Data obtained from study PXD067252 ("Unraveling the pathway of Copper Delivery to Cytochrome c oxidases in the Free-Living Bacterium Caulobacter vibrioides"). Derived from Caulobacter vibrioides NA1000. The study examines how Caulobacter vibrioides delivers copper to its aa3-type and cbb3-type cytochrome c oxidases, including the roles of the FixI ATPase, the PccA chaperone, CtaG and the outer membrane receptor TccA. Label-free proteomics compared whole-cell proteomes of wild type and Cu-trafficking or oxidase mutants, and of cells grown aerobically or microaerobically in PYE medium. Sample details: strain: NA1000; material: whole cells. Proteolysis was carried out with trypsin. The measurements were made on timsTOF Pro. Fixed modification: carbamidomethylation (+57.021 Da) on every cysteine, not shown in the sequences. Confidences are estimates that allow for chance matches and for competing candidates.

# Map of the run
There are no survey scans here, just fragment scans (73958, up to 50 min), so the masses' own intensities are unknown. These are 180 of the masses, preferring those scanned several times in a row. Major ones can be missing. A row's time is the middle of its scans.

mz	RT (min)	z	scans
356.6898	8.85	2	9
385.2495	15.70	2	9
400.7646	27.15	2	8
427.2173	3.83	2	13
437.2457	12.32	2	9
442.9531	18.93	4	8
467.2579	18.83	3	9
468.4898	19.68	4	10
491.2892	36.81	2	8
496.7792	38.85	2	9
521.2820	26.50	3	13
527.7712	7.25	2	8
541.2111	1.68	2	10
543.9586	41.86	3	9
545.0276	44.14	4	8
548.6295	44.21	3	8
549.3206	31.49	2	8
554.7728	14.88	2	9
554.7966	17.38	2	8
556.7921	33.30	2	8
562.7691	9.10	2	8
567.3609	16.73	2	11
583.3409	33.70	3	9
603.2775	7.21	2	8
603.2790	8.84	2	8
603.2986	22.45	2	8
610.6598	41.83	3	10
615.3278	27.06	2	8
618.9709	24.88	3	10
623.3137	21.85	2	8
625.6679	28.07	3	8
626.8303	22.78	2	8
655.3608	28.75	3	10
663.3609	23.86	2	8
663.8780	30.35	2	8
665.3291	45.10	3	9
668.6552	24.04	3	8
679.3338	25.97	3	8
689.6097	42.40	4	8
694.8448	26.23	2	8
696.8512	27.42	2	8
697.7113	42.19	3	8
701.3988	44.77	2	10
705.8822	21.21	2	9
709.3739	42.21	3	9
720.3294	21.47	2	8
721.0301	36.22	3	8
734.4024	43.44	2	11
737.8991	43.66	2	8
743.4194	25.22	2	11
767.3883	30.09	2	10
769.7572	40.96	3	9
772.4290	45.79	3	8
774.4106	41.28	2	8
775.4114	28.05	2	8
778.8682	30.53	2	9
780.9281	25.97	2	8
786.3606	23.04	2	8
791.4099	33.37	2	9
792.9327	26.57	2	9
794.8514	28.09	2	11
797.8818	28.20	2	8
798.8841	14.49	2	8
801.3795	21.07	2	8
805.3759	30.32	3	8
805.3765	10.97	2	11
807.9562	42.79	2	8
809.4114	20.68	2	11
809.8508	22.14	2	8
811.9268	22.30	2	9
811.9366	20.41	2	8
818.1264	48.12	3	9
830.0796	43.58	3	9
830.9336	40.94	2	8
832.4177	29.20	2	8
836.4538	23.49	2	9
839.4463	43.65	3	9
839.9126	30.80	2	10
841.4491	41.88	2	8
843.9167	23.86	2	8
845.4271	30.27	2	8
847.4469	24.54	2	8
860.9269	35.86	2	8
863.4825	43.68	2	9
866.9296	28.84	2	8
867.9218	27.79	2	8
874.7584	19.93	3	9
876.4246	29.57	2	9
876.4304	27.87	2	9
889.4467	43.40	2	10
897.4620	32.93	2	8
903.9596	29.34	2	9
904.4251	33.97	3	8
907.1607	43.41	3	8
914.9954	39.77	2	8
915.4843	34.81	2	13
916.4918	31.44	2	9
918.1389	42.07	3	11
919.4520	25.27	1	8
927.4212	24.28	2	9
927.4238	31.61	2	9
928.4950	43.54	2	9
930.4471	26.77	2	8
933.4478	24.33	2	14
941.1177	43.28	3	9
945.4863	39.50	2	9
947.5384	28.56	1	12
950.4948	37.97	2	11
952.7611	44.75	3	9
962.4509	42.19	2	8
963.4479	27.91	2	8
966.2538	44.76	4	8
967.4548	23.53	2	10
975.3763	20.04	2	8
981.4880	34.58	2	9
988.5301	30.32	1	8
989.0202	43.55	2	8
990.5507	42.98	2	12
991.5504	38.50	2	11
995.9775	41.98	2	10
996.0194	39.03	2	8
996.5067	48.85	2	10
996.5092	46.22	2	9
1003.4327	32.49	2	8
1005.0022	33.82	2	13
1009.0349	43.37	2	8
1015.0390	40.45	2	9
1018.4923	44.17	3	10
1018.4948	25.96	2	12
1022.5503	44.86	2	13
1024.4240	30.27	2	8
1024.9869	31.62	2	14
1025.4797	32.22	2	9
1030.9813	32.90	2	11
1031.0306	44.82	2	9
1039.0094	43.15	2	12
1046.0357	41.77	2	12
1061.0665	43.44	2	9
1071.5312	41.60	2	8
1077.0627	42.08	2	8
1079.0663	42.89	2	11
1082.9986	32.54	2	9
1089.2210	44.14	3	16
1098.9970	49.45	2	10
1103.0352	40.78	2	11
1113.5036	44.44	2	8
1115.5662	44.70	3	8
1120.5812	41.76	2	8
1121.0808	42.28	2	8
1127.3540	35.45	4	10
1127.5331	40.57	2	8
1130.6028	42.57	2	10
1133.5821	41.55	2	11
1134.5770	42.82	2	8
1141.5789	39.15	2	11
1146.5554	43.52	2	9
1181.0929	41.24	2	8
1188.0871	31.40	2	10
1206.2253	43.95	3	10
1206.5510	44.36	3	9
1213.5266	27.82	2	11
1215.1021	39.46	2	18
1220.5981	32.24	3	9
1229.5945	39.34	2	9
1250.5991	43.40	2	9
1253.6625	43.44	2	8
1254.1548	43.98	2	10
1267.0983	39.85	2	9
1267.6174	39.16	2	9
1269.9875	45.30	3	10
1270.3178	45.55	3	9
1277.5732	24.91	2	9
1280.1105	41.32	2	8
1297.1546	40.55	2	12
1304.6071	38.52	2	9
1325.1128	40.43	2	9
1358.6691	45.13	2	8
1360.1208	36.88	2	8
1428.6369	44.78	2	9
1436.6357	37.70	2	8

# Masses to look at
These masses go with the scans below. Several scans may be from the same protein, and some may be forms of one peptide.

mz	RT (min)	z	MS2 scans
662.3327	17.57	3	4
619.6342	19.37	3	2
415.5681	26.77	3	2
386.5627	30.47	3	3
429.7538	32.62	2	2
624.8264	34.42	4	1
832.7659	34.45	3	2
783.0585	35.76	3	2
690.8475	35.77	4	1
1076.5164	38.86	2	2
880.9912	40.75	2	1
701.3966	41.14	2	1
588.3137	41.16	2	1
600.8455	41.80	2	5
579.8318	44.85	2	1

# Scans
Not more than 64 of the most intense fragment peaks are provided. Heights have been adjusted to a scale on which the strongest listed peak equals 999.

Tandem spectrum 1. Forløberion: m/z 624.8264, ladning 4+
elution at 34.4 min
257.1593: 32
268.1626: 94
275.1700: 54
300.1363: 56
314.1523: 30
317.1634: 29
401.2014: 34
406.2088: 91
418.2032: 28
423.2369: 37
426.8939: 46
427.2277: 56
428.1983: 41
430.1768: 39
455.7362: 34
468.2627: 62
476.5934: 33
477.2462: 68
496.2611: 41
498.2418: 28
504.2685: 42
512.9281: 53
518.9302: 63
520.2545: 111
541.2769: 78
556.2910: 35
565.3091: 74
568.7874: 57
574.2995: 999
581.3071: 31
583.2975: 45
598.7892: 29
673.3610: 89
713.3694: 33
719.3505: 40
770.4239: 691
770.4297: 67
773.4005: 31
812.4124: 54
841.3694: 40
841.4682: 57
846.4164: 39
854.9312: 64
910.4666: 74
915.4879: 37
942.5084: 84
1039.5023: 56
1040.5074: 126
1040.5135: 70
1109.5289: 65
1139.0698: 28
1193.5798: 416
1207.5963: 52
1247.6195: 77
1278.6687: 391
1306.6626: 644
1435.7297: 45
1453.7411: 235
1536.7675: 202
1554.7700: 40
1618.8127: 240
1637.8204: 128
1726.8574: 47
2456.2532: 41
Rank 1: VVSHAAHAHEPGLFTTAPVPAMQK
Probability correct: 99%
Fragment assignments: 275.1700 = y(2); 406.2088 = y(3); 477.2462 = y(4); 574.2995 = y(5); 673.3610 = y(6); 770.4239 = y(7); 841.4682 = y(8); 942.5084 = y(9); 423.2369 = b(4); 565.3091 = b(6); 773.4005 = b(8); 910.4666 = b(9); 455.7362 = b(9)^2+; 1039.5023 = b(10); 520.2545 = b(10)^2+; 568.7874 = b(11)^2+; 1193.5798 = b(12); 1306.6626 = b(13); 1453.7411 = b(14); 1554.7700 = b(15); 518.9302 = b(15)^3+; 1726.8574 = b(17); 257.1593 = y(2)-18; 268.1626 = b(3)-18; 1435.7297 = b(14)-18; 1536.7675 = b(15)-18; 1637.8204 = b(16)-18; 854.9312 = b(17)-18^2+; 1278.6687 = a(13); 300.1363 = int PAM; 428.1983 = int PAMQ; 496.2611 = int PVPAM; 1040.5135 = b(10) M+1

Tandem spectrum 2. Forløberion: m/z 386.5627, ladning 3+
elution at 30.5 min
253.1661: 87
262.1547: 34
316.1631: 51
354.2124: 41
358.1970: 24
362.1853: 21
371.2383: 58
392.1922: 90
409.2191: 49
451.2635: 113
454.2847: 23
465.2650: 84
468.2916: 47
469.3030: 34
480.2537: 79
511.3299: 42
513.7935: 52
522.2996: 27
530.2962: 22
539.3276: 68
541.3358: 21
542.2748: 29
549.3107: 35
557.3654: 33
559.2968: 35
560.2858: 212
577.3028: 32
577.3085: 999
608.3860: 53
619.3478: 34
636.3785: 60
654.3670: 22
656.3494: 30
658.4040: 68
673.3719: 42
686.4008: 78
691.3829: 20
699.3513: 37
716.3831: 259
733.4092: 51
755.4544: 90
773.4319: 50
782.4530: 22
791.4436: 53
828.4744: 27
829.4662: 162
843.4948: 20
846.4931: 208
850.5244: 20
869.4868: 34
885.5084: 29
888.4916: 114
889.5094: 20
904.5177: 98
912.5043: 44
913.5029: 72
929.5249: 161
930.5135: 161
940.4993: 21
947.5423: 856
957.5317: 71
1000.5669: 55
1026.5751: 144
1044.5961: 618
Rank 1: IPTLRPAFSR
Probability correct: 99%
Fragment assignments: 409.2191 = y(3); 480.2537 = y(4); 577.3085 = y(5); 733.4092 = y(6); 846.4931 = y(7); 947.5423 = y(8); 1044.5961 = y(9); 392.1922 = y(3)-17; 559.2968 = y(5)-18; 560.2858 = y(5)-17; 716.3831 = y(6)-17; 829.4662 = y(7)-17; 929.5249 = y(8)-18; 930.5135 = y(8)-17; 465.2650 = y(8)-18^2+; 1026.5751 = y(9)-18; 513.7935 = y(9)-18^2+; 316.1631 = int PAF; 371.2383 = int TLR; 468.2916 = int PTLR; 636.3785 = int PTLRPA

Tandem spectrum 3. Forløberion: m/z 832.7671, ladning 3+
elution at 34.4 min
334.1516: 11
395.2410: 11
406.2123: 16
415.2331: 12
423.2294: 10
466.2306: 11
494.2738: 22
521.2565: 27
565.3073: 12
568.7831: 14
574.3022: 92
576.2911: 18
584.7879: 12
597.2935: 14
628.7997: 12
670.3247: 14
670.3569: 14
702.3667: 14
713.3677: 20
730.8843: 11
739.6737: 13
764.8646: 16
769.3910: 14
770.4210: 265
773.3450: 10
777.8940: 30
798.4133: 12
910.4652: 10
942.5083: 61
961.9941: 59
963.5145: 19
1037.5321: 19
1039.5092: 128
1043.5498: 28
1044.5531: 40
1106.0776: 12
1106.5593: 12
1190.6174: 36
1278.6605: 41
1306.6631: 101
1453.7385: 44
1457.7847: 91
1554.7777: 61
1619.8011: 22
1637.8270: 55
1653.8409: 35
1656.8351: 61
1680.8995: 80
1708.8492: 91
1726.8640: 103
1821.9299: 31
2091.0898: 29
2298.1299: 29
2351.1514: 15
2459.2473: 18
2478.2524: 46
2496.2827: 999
Same neutral mass as scan 1, in a different charge state and at about the same time. Shared peaks include scan 1's b(13), b(14), b(15), b(17), y(3), y(5), y(7) and y(9).
Rank 1: VVSHAAHAHEPGLFTTAPVPAMQK
Probability correct: 99%
Fragment assignments: 406.2123 = y(3); 574.3022 = y(5); 770.4210 = y(7); 942.5083 = y(9); 1043.5498 = y(10); 1190.6174 = y(11); 1457.7847 = y(14); 1037.5321 = y(20)^2+; 2298.1299 = y(22); 423.2294 = b(4); 494.2738 = b(5); 565.3073 = b(6); 702.3667 = b(7); 910.4652 = b(9); 1039.5092 = b(10); 568.7831 = b(11)^2+; 597.2935 = b(12)^2+; 1306.6631 = b(13); 1453.7385 = b(14); 1554.7777 = b(15); 777.8940 = b(15)^2+; 1726.8640 = b(17); 961.9941 = b(19)^2+; 2091.0898 = b(21); 1637.8270 = b(16)-18; 1708.8492 = b(17)-18; 395.2410 = a(4); 2496.2827 = precursor; 415.2331 = int PGLF

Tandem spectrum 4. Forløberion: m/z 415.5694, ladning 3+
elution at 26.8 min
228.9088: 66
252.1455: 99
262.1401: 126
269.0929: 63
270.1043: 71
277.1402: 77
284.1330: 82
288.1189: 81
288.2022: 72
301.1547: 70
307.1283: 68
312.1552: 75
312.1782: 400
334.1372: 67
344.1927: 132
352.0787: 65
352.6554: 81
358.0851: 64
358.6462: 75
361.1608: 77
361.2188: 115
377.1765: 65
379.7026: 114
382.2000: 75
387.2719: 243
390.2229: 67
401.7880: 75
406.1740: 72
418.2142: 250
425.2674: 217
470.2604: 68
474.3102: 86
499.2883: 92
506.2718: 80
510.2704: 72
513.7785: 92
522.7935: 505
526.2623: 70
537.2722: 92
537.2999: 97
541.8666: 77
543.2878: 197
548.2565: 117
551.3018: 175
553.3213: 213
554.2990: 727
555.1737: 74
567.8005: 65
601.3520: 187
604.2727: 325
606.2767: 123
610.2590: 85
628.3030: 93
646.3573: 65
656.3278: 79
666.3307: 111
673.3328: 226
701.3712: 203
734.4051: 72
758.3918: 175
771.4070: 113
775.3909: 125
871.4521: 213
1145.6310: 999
Rank 1: VTIRGDEISVR
Probability correct: 98%
Fragment assignments: 361.2188 = y(3); 474.3102 = y(4); 775.3909 = y(7); 522.7935 = y(9)^2+; 1145.6310 = y(10); 771.4070 = b(7); 344.1927 = y(3)-17; 513.7785 = y(9)-18^2+

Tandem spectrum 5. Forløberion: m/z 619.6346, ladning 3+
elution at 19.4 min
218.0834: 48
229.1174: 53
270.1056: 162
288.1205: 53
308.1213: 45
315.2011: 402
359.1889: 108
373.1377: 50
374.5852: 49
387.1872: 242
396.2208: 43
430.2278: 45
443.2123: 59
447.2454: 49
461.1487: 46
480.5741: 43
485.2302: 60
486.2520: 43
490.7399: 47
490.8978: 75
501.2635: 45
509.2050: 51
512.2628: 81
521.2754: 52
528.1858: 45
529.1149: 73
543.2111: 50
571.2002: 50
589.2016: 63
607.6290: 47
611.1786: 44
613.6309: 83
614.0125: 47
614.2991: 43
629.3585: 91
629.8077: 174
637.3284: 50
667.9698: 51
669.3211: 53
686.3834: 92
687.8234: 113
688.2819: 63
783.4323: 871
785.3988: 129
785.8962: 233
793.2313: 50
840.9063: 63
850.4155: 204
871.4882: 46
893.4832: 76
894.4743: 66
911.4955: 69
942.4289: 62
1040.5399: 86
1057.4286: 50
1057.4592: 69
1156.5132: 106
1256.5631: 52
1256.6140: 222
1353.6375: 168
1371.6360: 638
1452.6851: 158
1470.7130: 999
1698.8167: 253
Rank 1: GTEVVDTDEQPGKADPAK
Probability correct: 99%
Fragment assignments: 315.2011 = y(3); 430.2278 = y(4); 501.2635 = y(5); 629.3585 = y(6); 686.3834 = y(7); 783.4323 = y(8); 911.4955 = y(9); 1040.5399 = y(10); 1256.6140 = y(12); 1371.6360 = y(13); 1470.7130 = y(14); 785.3988 = y(15)^2+; 1698.8167 = y(16); 288.1205 = b(3); 387.1872 = b(4); 486.2520 = b(5); 893.4832 = y(9)-18; 894.4743 = y(9)-17; 447.2454 = y(9)-18^2+; 512.2628 = y(10)-17^2+; 1353.6375 = y(13)-18; 1452.6851 = y(14)-18; 840.9063 = y(16)-18^2+; 270.1056 = b(3)-18; 1057.4286 = b(10)-17; 613.6309 = precursor-18^3+; 229.1174 = int EV; 373.1377 = int DEQ; 443.2123 = int EVVD; 461.1487 = int DTDE; 785.8962 = y(15)^2+ M+1

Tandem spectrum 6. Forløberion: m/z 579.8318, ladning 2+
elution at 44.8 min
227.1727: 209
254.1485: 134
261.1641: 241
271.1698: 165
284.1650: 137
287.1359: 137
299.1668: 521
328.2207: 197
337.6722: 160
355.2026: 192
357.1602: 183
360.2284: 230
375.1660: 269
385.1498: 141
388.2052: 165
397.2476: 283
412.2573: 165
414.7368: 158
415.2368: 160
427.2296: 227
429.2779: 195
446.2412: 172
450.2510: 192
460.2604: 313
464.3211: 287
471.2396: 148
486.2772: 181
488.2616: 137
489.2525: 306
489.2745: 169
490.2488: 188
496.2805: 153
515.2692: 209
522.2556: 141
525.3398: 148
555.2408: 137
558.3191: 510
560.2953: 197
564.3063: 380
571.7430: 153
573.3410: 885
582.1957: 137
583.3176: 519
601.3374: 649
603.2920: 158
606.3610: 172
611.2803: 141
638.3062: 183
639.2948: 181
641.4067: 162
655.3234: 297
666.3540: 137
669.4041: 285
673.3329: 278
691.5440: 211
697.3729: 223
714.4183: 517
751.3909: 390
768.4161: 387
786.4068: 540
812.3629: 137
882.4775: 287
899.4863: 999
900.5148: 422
Rank 1: ILCTLINALQ
Probability correct: 95%
Fragment assignments: 558.3191 = y(5); 227.1727 = b(2); 488.2616 = b(4); 601.3374 = b(5); 714.4183 = b(6); 899.4863 = b(8); 427.2296 = y(4)-18; 583.3176 = b(5)-18; 882.4775 = b(8)-17; 573.3410 = a(5); 299.1668 = int INA; 328.2207 = int TLI; 375.1660 = int LCT

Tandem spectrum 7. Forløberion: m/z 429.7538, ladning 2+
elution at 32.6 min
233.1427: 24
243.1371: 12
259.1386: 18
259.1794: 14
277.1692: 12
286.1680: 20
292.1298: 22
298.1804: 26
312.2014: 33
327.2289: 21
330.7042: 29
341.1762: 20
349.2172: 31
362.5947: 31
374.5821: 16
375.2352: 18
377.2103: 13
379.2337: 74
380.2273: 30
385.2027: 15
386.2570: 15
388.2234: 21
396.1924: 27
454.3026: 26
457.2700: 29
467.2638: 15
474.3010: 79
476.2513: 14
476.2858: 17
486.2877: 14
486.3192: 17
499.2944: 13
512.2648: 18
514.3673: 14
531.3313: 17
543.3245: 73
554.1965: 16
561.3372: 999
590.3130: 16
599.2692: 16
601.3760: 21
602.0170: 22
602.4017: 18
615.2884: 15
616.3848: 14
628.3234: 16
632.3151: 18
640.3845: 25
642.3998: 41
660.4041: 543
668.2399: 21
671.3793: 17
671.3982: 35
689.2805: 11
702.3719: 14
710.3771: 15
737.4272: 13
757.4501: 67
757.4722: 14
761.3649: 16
Rank 1: TPVSVVTR
Probability correct: 98%
Fragment assignments: 375.2352 = y(3); 474.3010 = y(4); 561.3372 = y(5); 660.4041 = y(6); 330.7042 = y(6)^2+; 757.4501 = y(7); 379.2337 = y(7)^2+; 298.1804 = b(3); 385.2027 = b(4); 259.1386 = y(2)-17; 457.2700 = y(4)-17; 543.3245 = y(5)-18; 642.3998 = y(6)-18

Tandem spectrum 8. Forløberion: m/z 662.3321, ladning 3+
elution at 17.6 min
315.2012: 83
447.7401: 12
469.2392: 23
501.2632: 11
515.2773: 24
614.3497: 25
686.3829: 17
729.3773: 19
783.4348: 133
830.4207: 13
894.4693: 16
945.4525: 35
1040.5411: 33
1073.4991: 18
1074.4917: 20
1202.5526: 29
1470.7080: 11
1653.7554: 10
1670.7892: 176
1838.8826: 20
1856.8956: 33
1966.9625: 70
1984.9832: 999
Against scan 5, the neutral mass is about 128.09 Da heavier. Shared peaks include scan 5's y(3), y(5), y(7), y(8), y(10) and y(14). Shifted by that mass: that scan's b(4) to 515.2773 (b(5) here), b(5) to 614.3497 (b(6) here).
Rank 1: KGTEVVDTDEQPGKADPAK
Probability correct: 99%
Fragment assignments: 315.2012 = y(3); 501.2632 = y(5); 686.3829 = y(7); 783.4348 = y(8); 1040.5411 = y(10); 1470.7080 = y(14); 1856.8956 = y(18); 515.2773 = b(5); 614.3497 = b(6); 729.3773 = b(7); 830.4207 = b(8); 945.4525 = b(9); 1074.4917 = b(10); 1202.5526 = b(11); 1670.7892 = b(16); 1838.8826 = b(18); 894.4693 = y(9)-17; 447.7401 = y(9)-17^2+; 1653.7554 = b(16)-17; 1984.9832 = precursor; 469.2392 = int PGKAD

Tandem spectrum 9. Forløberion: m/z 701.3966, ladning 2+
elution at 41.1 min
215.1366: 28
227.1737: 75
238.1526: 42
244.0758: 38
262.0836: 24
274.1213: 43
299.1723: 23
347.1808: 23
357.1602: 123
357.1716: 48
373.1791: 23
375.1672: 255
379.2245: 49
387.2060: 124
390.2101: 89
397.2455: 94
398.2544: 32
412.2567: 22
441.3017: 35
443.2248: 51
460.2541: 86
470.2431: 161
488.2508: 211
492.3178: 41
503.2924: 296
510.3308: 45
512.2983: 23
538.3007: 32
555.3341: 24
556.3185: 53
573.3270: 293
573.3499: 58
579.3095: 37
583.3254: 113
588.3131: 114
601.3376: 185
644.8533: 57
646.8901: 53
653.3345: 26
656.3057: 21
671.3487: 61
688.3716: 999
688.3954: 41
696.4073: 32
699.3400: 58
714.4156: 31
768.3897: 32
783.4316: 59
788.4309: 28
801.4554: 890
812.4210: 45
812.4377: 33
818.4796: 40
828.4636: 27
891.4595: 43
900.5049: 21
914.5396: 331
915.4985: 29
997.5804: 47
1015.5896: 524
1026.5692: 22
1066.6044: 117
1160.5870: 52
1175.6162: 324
Against scan 6, this peptide measures about 243.13 Da heavier. Recurring here: scan 6's b(2), b(4), b(5) and b(6). Moved by the same mass: that scan's y(5) to 801.4554 (y(7) here).
Rank 1: ILCTLINALQSR
Probability correct: 99%
Fragment assignments: 390.2101 = y(3); 503.2924 = y(4); 688.3716 = y(6); 801.4554 = y(7); 914.5396 = y(8); 1015.5896 = y(9); 1175.6162 = y(10); 588.3131 = y(10)^2+; 644.8533 = y(11)^2+; 227.1737 = b(2); 387.2060 = b(3); 488.2508 = b(4); 601.3376 = b(5); 714.4156 = b(6); 828.4636 = b(7); 373.1791 = y(3)-17; 556.3185 = y(5)-18; 671.3487 = y(6)-17; 997.5804 = y(9)-18; 579.3095 = y(10)-18^2+; 470.2431 = b(4)-18; 583.3254 = b(5)-18; 696.4073 = b(6)-18; 460.2541 = a(4); 215.1366 = int TL; 244.0758 = int CT-18; 262.0836 = int CT; 274.1213 = int LC; 299.1723 = int INA; 357.1602 = int LCT-18; 375.1672 = int LCT; 412.2567 = int LINA

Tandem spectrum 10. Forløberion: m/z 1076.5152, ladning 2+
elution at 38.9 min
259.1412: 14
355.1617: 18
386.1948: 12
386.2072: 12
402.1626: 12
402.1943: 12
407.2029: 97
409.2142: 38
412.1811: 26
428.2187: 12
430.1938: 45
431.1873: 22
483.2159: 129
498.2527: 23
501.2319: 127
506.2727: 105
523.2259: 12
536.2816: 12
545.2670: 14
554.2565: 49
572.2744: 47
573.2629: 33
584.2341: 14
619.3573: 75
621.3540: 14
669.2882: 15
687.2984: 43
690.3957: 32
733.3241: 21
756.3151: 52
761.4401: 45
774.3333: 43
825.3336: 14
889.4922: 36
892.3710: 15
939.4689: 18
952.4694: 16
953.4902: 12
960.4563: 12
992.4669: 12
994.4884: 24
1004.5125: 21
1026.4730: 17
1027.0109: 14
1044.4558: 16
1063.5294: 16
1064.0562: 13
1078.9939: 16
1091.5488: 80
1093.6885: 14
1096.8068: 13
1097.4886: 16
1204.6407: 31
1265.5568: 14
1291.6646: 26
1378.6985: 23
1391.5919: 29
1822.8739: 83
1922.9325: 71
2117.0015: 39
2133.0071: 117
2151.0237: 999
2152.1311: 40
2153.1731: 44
Rank 1: DGGVTAAN[+0.9840]SSSISDGAAALVMTR
Probability correct: 98%
Fragment assignments: 407.2029 = y(3); 506.2727 = y(4); 619.3573 = y(5); 690.3957 = y(6); 761.4401 = y(7); 889.4922 = y(9); 1004.5125 = y(10); 1091.5488 = y(11); 1204.6407 = y(12); 1291.6646 = y(13); 1378.6985 = y(14); 1922.9325 = y(20); 430.1938 = b(5); 501.2319 = b(6); 572.2744 = b(7); 687.2984 = b(8); 774.3333 = b(9); 1391.5919 = b(16); 259.1412 = y(2)-17; 412.1811 = b(5)-18; 483.2159 = b(6)-18; 554.2565 = b(7)-18; 669.2882 = b(8)-18; 756.3151 = b(9)-18; 1044.4558 = b(12)-17

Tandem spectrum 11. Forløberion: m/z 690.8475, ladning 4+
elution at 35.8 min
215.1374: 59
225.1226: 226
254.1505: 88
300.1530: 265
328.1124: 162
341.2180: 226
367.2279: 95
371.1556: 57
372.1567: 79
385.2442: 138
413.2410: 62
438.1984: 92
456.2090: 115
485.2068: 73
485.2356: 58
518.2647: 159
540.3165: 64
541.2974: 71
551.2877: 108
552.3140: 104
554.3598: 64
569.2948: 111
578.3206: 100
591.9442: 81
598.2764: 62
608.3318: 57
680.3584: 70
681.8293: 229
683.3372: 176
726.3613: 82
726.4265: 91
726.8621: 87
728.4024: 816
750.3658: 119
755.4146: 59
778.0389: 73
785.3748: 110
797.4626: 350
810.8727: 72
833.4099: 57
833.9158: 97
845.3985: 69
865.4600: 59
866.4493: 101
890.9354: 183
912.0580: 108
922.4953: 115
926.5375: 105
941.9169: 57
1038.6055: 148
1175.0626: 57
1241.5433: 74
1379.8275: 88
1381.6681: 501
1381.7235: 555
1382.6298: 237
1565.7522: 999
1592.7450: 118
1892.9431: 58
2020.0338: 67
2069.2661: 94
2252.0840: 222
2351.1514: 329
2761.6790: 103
Rank 1: ELGIPDDKLNVN[+0.9840]GGACALGHPIGASGAR
Probability correct: 85%
Fragment assignments: 518.2647 = y(6); 728.4024 = y(8); 865.4600 = y(9); 922.4953 = y(10); 726.3613 = y(16)^2+; 833.4099 = y(18)^2+; 1892.9431 = y(20); 300.1530 = b(3); 413.2410 = b(4); 225.1226 = b(2)-18; 215.1374 = a(2); 385.2442 = a(4); 328.1124 = int PDD; 456.2090 = int PDDK; 569.2948 = int PDDKL; 683.3372 = int PDDKLN; 726.8621 = y(16)^2+ M+1; 833.9158 = y(18)^2+ M+1

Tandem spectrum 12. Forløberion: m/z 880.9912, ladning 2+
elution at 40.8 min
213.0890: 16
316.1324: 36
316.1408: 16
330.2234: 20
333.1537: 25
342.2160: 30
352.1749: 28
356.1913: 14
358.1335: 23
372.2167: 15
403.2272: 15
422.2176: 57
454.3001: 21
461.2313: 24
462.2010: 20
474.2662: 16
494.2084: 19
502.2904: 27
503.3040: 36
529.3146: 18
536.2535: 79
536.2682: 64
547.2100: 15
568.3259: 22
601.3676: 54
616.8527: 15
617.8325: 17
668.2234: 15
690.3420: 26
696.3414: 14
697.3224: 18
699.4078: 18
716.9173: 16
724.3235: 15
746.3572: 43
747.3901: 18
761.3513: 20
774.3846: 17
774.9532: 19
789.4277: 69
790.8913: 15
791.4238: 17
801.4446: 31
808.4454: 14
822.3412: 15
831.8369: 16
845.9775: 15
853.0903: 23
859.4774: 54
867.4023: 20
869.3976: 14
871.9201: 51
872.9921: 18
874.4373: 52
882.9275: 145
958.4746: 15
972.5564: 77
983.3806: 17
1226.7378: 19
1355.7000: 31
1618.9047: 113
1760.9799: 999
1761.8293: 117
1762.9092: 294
Rank 1: AAHAAGGPLLIPAFAVER
Probability correct: 90%
Fragment assignments: 403.2272 = y(3); 474.2662 = y(4); 789.4277 = y(7); 1618.9047 = y(16); 422.2176 = b(5); 536.2535 = b(7); 859.4774 = b(10); 972.5564 = b(11); 801.4446 = y(16)-17^2+; 461.2313 = b(6)-18; 1760.9799 = precursor

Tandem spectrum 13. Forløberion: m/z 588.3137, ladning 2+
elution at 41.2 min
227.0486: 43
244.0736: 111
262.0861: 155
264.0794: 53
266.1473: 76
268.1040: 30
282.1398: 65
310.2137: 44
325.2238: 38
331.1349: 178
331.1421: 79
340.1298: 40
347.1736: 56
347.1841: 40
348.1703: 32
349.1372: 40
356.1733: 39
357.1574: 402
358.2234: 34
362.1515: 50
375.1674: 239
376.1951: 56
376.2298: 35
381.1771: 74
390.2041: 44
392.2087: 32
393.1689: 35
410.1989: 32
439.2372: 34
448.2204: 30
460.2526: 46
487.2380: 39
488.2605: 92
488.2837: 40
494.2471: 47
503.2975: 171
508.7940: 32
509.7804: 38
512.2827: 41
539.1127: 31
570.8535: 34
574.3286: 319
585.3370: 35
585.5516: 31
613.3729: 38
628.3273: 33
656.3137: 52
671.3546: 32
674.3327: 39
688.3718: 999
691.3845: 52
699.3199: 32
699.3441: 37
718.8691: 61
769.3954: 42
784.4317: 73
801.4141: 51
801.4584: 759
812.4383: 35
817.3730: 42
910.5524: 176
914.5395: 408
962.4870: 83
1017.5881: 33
Relative to scan 9, this peptide measures about 226.17 Da lighter. Shared peaks include scan 9's y(3), y(4), y(6), y(7) and y(8). Moved by the same mass: scan 9's b(4) to 262.0861 (b(2) here), b(5) to 375.1674 (b(3) here), b(6) to 488.2605 (b(4) here).
Rank 1: CTLINALQSR
Probability correct: 99%
Fragment assignments: 390.2041 = y(3); 503.2975 = y(4); 574.3286 = y(5); 688.3718 = y(6); 801.4584 = y(7); 914.5395 = y(8); 262.0861 = b(2); 375.1674 = b(3); 488.2605 = b(4); 671.3546 = y(6)-17; 784.4317 = y(7)-17; 244.0736 = b(2)-18; 357.1574 = b(3)-18; 656.3137 = b(6)-17; 769.3954 = b(7)-17; 347.1736 = a(3)

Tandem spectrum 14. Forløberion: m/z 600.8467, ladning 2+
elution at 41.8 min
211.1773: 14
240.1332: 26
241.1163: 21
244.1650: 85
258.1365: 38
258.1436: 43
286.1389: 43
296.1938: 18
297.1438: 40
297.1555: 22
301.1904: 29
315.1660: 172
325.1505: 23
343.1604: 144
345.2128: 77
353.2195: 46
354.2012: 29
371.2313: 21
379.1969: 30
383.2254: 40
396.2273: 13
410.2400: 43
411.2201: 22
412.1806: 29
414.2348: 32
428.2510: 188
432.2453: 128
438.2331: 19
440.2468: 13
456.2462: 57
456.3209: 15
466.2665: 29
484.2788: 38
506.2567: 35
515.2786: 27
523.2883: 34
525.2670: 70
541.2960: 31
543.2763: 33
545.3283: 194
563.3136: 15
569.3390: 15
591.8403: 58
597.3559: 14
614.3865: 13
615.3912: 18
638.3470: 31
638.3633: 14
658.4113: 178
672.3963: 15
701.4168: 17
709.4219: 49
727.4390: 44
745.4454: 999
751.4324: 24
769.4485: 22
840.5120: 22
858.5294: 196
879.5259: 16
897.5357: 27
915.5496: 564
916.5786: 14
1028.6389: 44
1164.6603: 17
Rank 1: none found

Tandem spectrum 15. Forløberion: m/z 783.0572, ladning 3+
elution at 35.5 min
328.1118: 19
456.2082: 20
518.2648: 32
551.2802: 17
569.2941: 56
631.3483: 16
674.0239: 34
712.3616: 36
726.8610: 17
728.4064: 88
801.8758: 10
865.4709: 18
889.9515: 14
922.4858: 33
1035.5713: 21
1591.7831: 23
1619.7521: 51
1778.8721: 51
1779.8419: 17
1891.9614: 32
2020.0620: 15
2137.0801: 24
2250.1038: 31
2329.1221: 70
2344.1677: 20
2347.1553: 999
Compared with scan 11, this peptide measures about 413.21 Da lighter. Shared peaks include that scan's y(6), y(8), y(9) and y(10).
Rank 1: PDDKLNVNGGACALGHPIGASGAR
Probability correct: 90%
Fragment assignments: 518.2648 = y(6); 631.3483 = y(7); 728.4064 = y(8); 865.4709 = y(9); 922.4858 = y(10); 1035.5713 = y(11); 1778.8721 = y(19); 889.9515 = y(19)^2+; 1891.9614 = y(20); 2020.0620 = y(21); 674.0239 = y(21)^3+; 712.3616 = y(22)^3+; 2250.1038 = y(23); 328.1118 = b(3); 456.2082 = b(4); 569.2941 = b(5); 1619.7521 = b(16); 551.2802 = b(5)-18; 801.8758 = b(16)-17^2+; 2347.1553 = precursor

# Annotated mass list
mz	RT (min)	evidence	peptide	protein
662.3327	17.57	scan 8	KGTEVVDTDEQPGKADPAK	Acetyl-CoA acetyltransferase (A0A0H3C4Z7)
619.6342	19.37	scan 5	GTEVVDTDEQPGKADPAK	Acetyl-CoA acetyltransferase (A0A0H3C4Z7)
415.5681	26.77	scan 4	VTIRGDEISVR	Metallo-beta-lactamase protein (A0A0H3C7Z2)
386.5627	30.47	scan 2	IPTLRPAFSR	Acetyl-CoA acetyltransferase (A0A0H3C4Z7)
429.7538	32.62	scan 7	TPVSVVTR	Acetyl-CoA acetyltransferase (A0A0H3C4Z7)
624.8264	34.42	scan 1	VVSHAAHAHEPGLFTTAPVPAMQK	Acetyl-CoA acetyltransferase (A0A0H3C4Z7)
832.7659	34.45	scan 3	VVSHAAHAHEPGLFTTAPVPAMQK	Acetyl-CoA acetyltransferase (A0A0H3C4Z7)
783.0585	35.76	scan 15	PDDKLNVNGGACALGHPIGASGAR	Acetyl-CoA acetyltransferase (A0A0H3C4Z7)
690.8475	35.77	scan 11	ELGIPDDKLNVN[+0.9840]GGACALGHPIGASGAR	Acetyl-CoA acetyltransferase (A0A0H3C4Z7)
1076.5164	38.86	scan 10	DGGVTAAN[+0.9840]SSSISDGAAALVMTR	Acetyl-CoA acetyltransferase (A0A0H3C4Z7)
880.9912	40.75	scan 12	AAHAAGGPLLIPAFAVER	Metallo-beta-lactamase protein (A0A0H3C7Z2)
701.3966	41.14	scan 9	ILCTLINALQSR	Acetyl-CoA acetyltransferase (A0A0H3C4Z7)
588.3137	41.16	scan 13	CTLINALQSR	Acetyl-CoA acetyltransferase (A0A0H3C4Z7)
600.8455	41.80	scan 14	no label	-
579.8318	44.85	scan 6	ILCTLINALQ	Acetyl-CoA acetyltransferase (A0A0H3C4Z7)

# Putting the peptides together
- Scans 1, 2, 3, 5, 6, 7, 8, 9, 10, 11, 13 and 15: 11 peptides of Acetyl-CoA acetyltransferase (CCNA_00938, A0A0H3C4Z7). These scans cover residues 204-263, 278-301 and 332-371 of its 395 residues.
- Scans 4 and 12: 2 peptides of Metallo-beta-lactamase protein (CCNA_00854, A0A0H3C7Z2). These scans cover residues 239-256 and 385-395 of its 530 residues.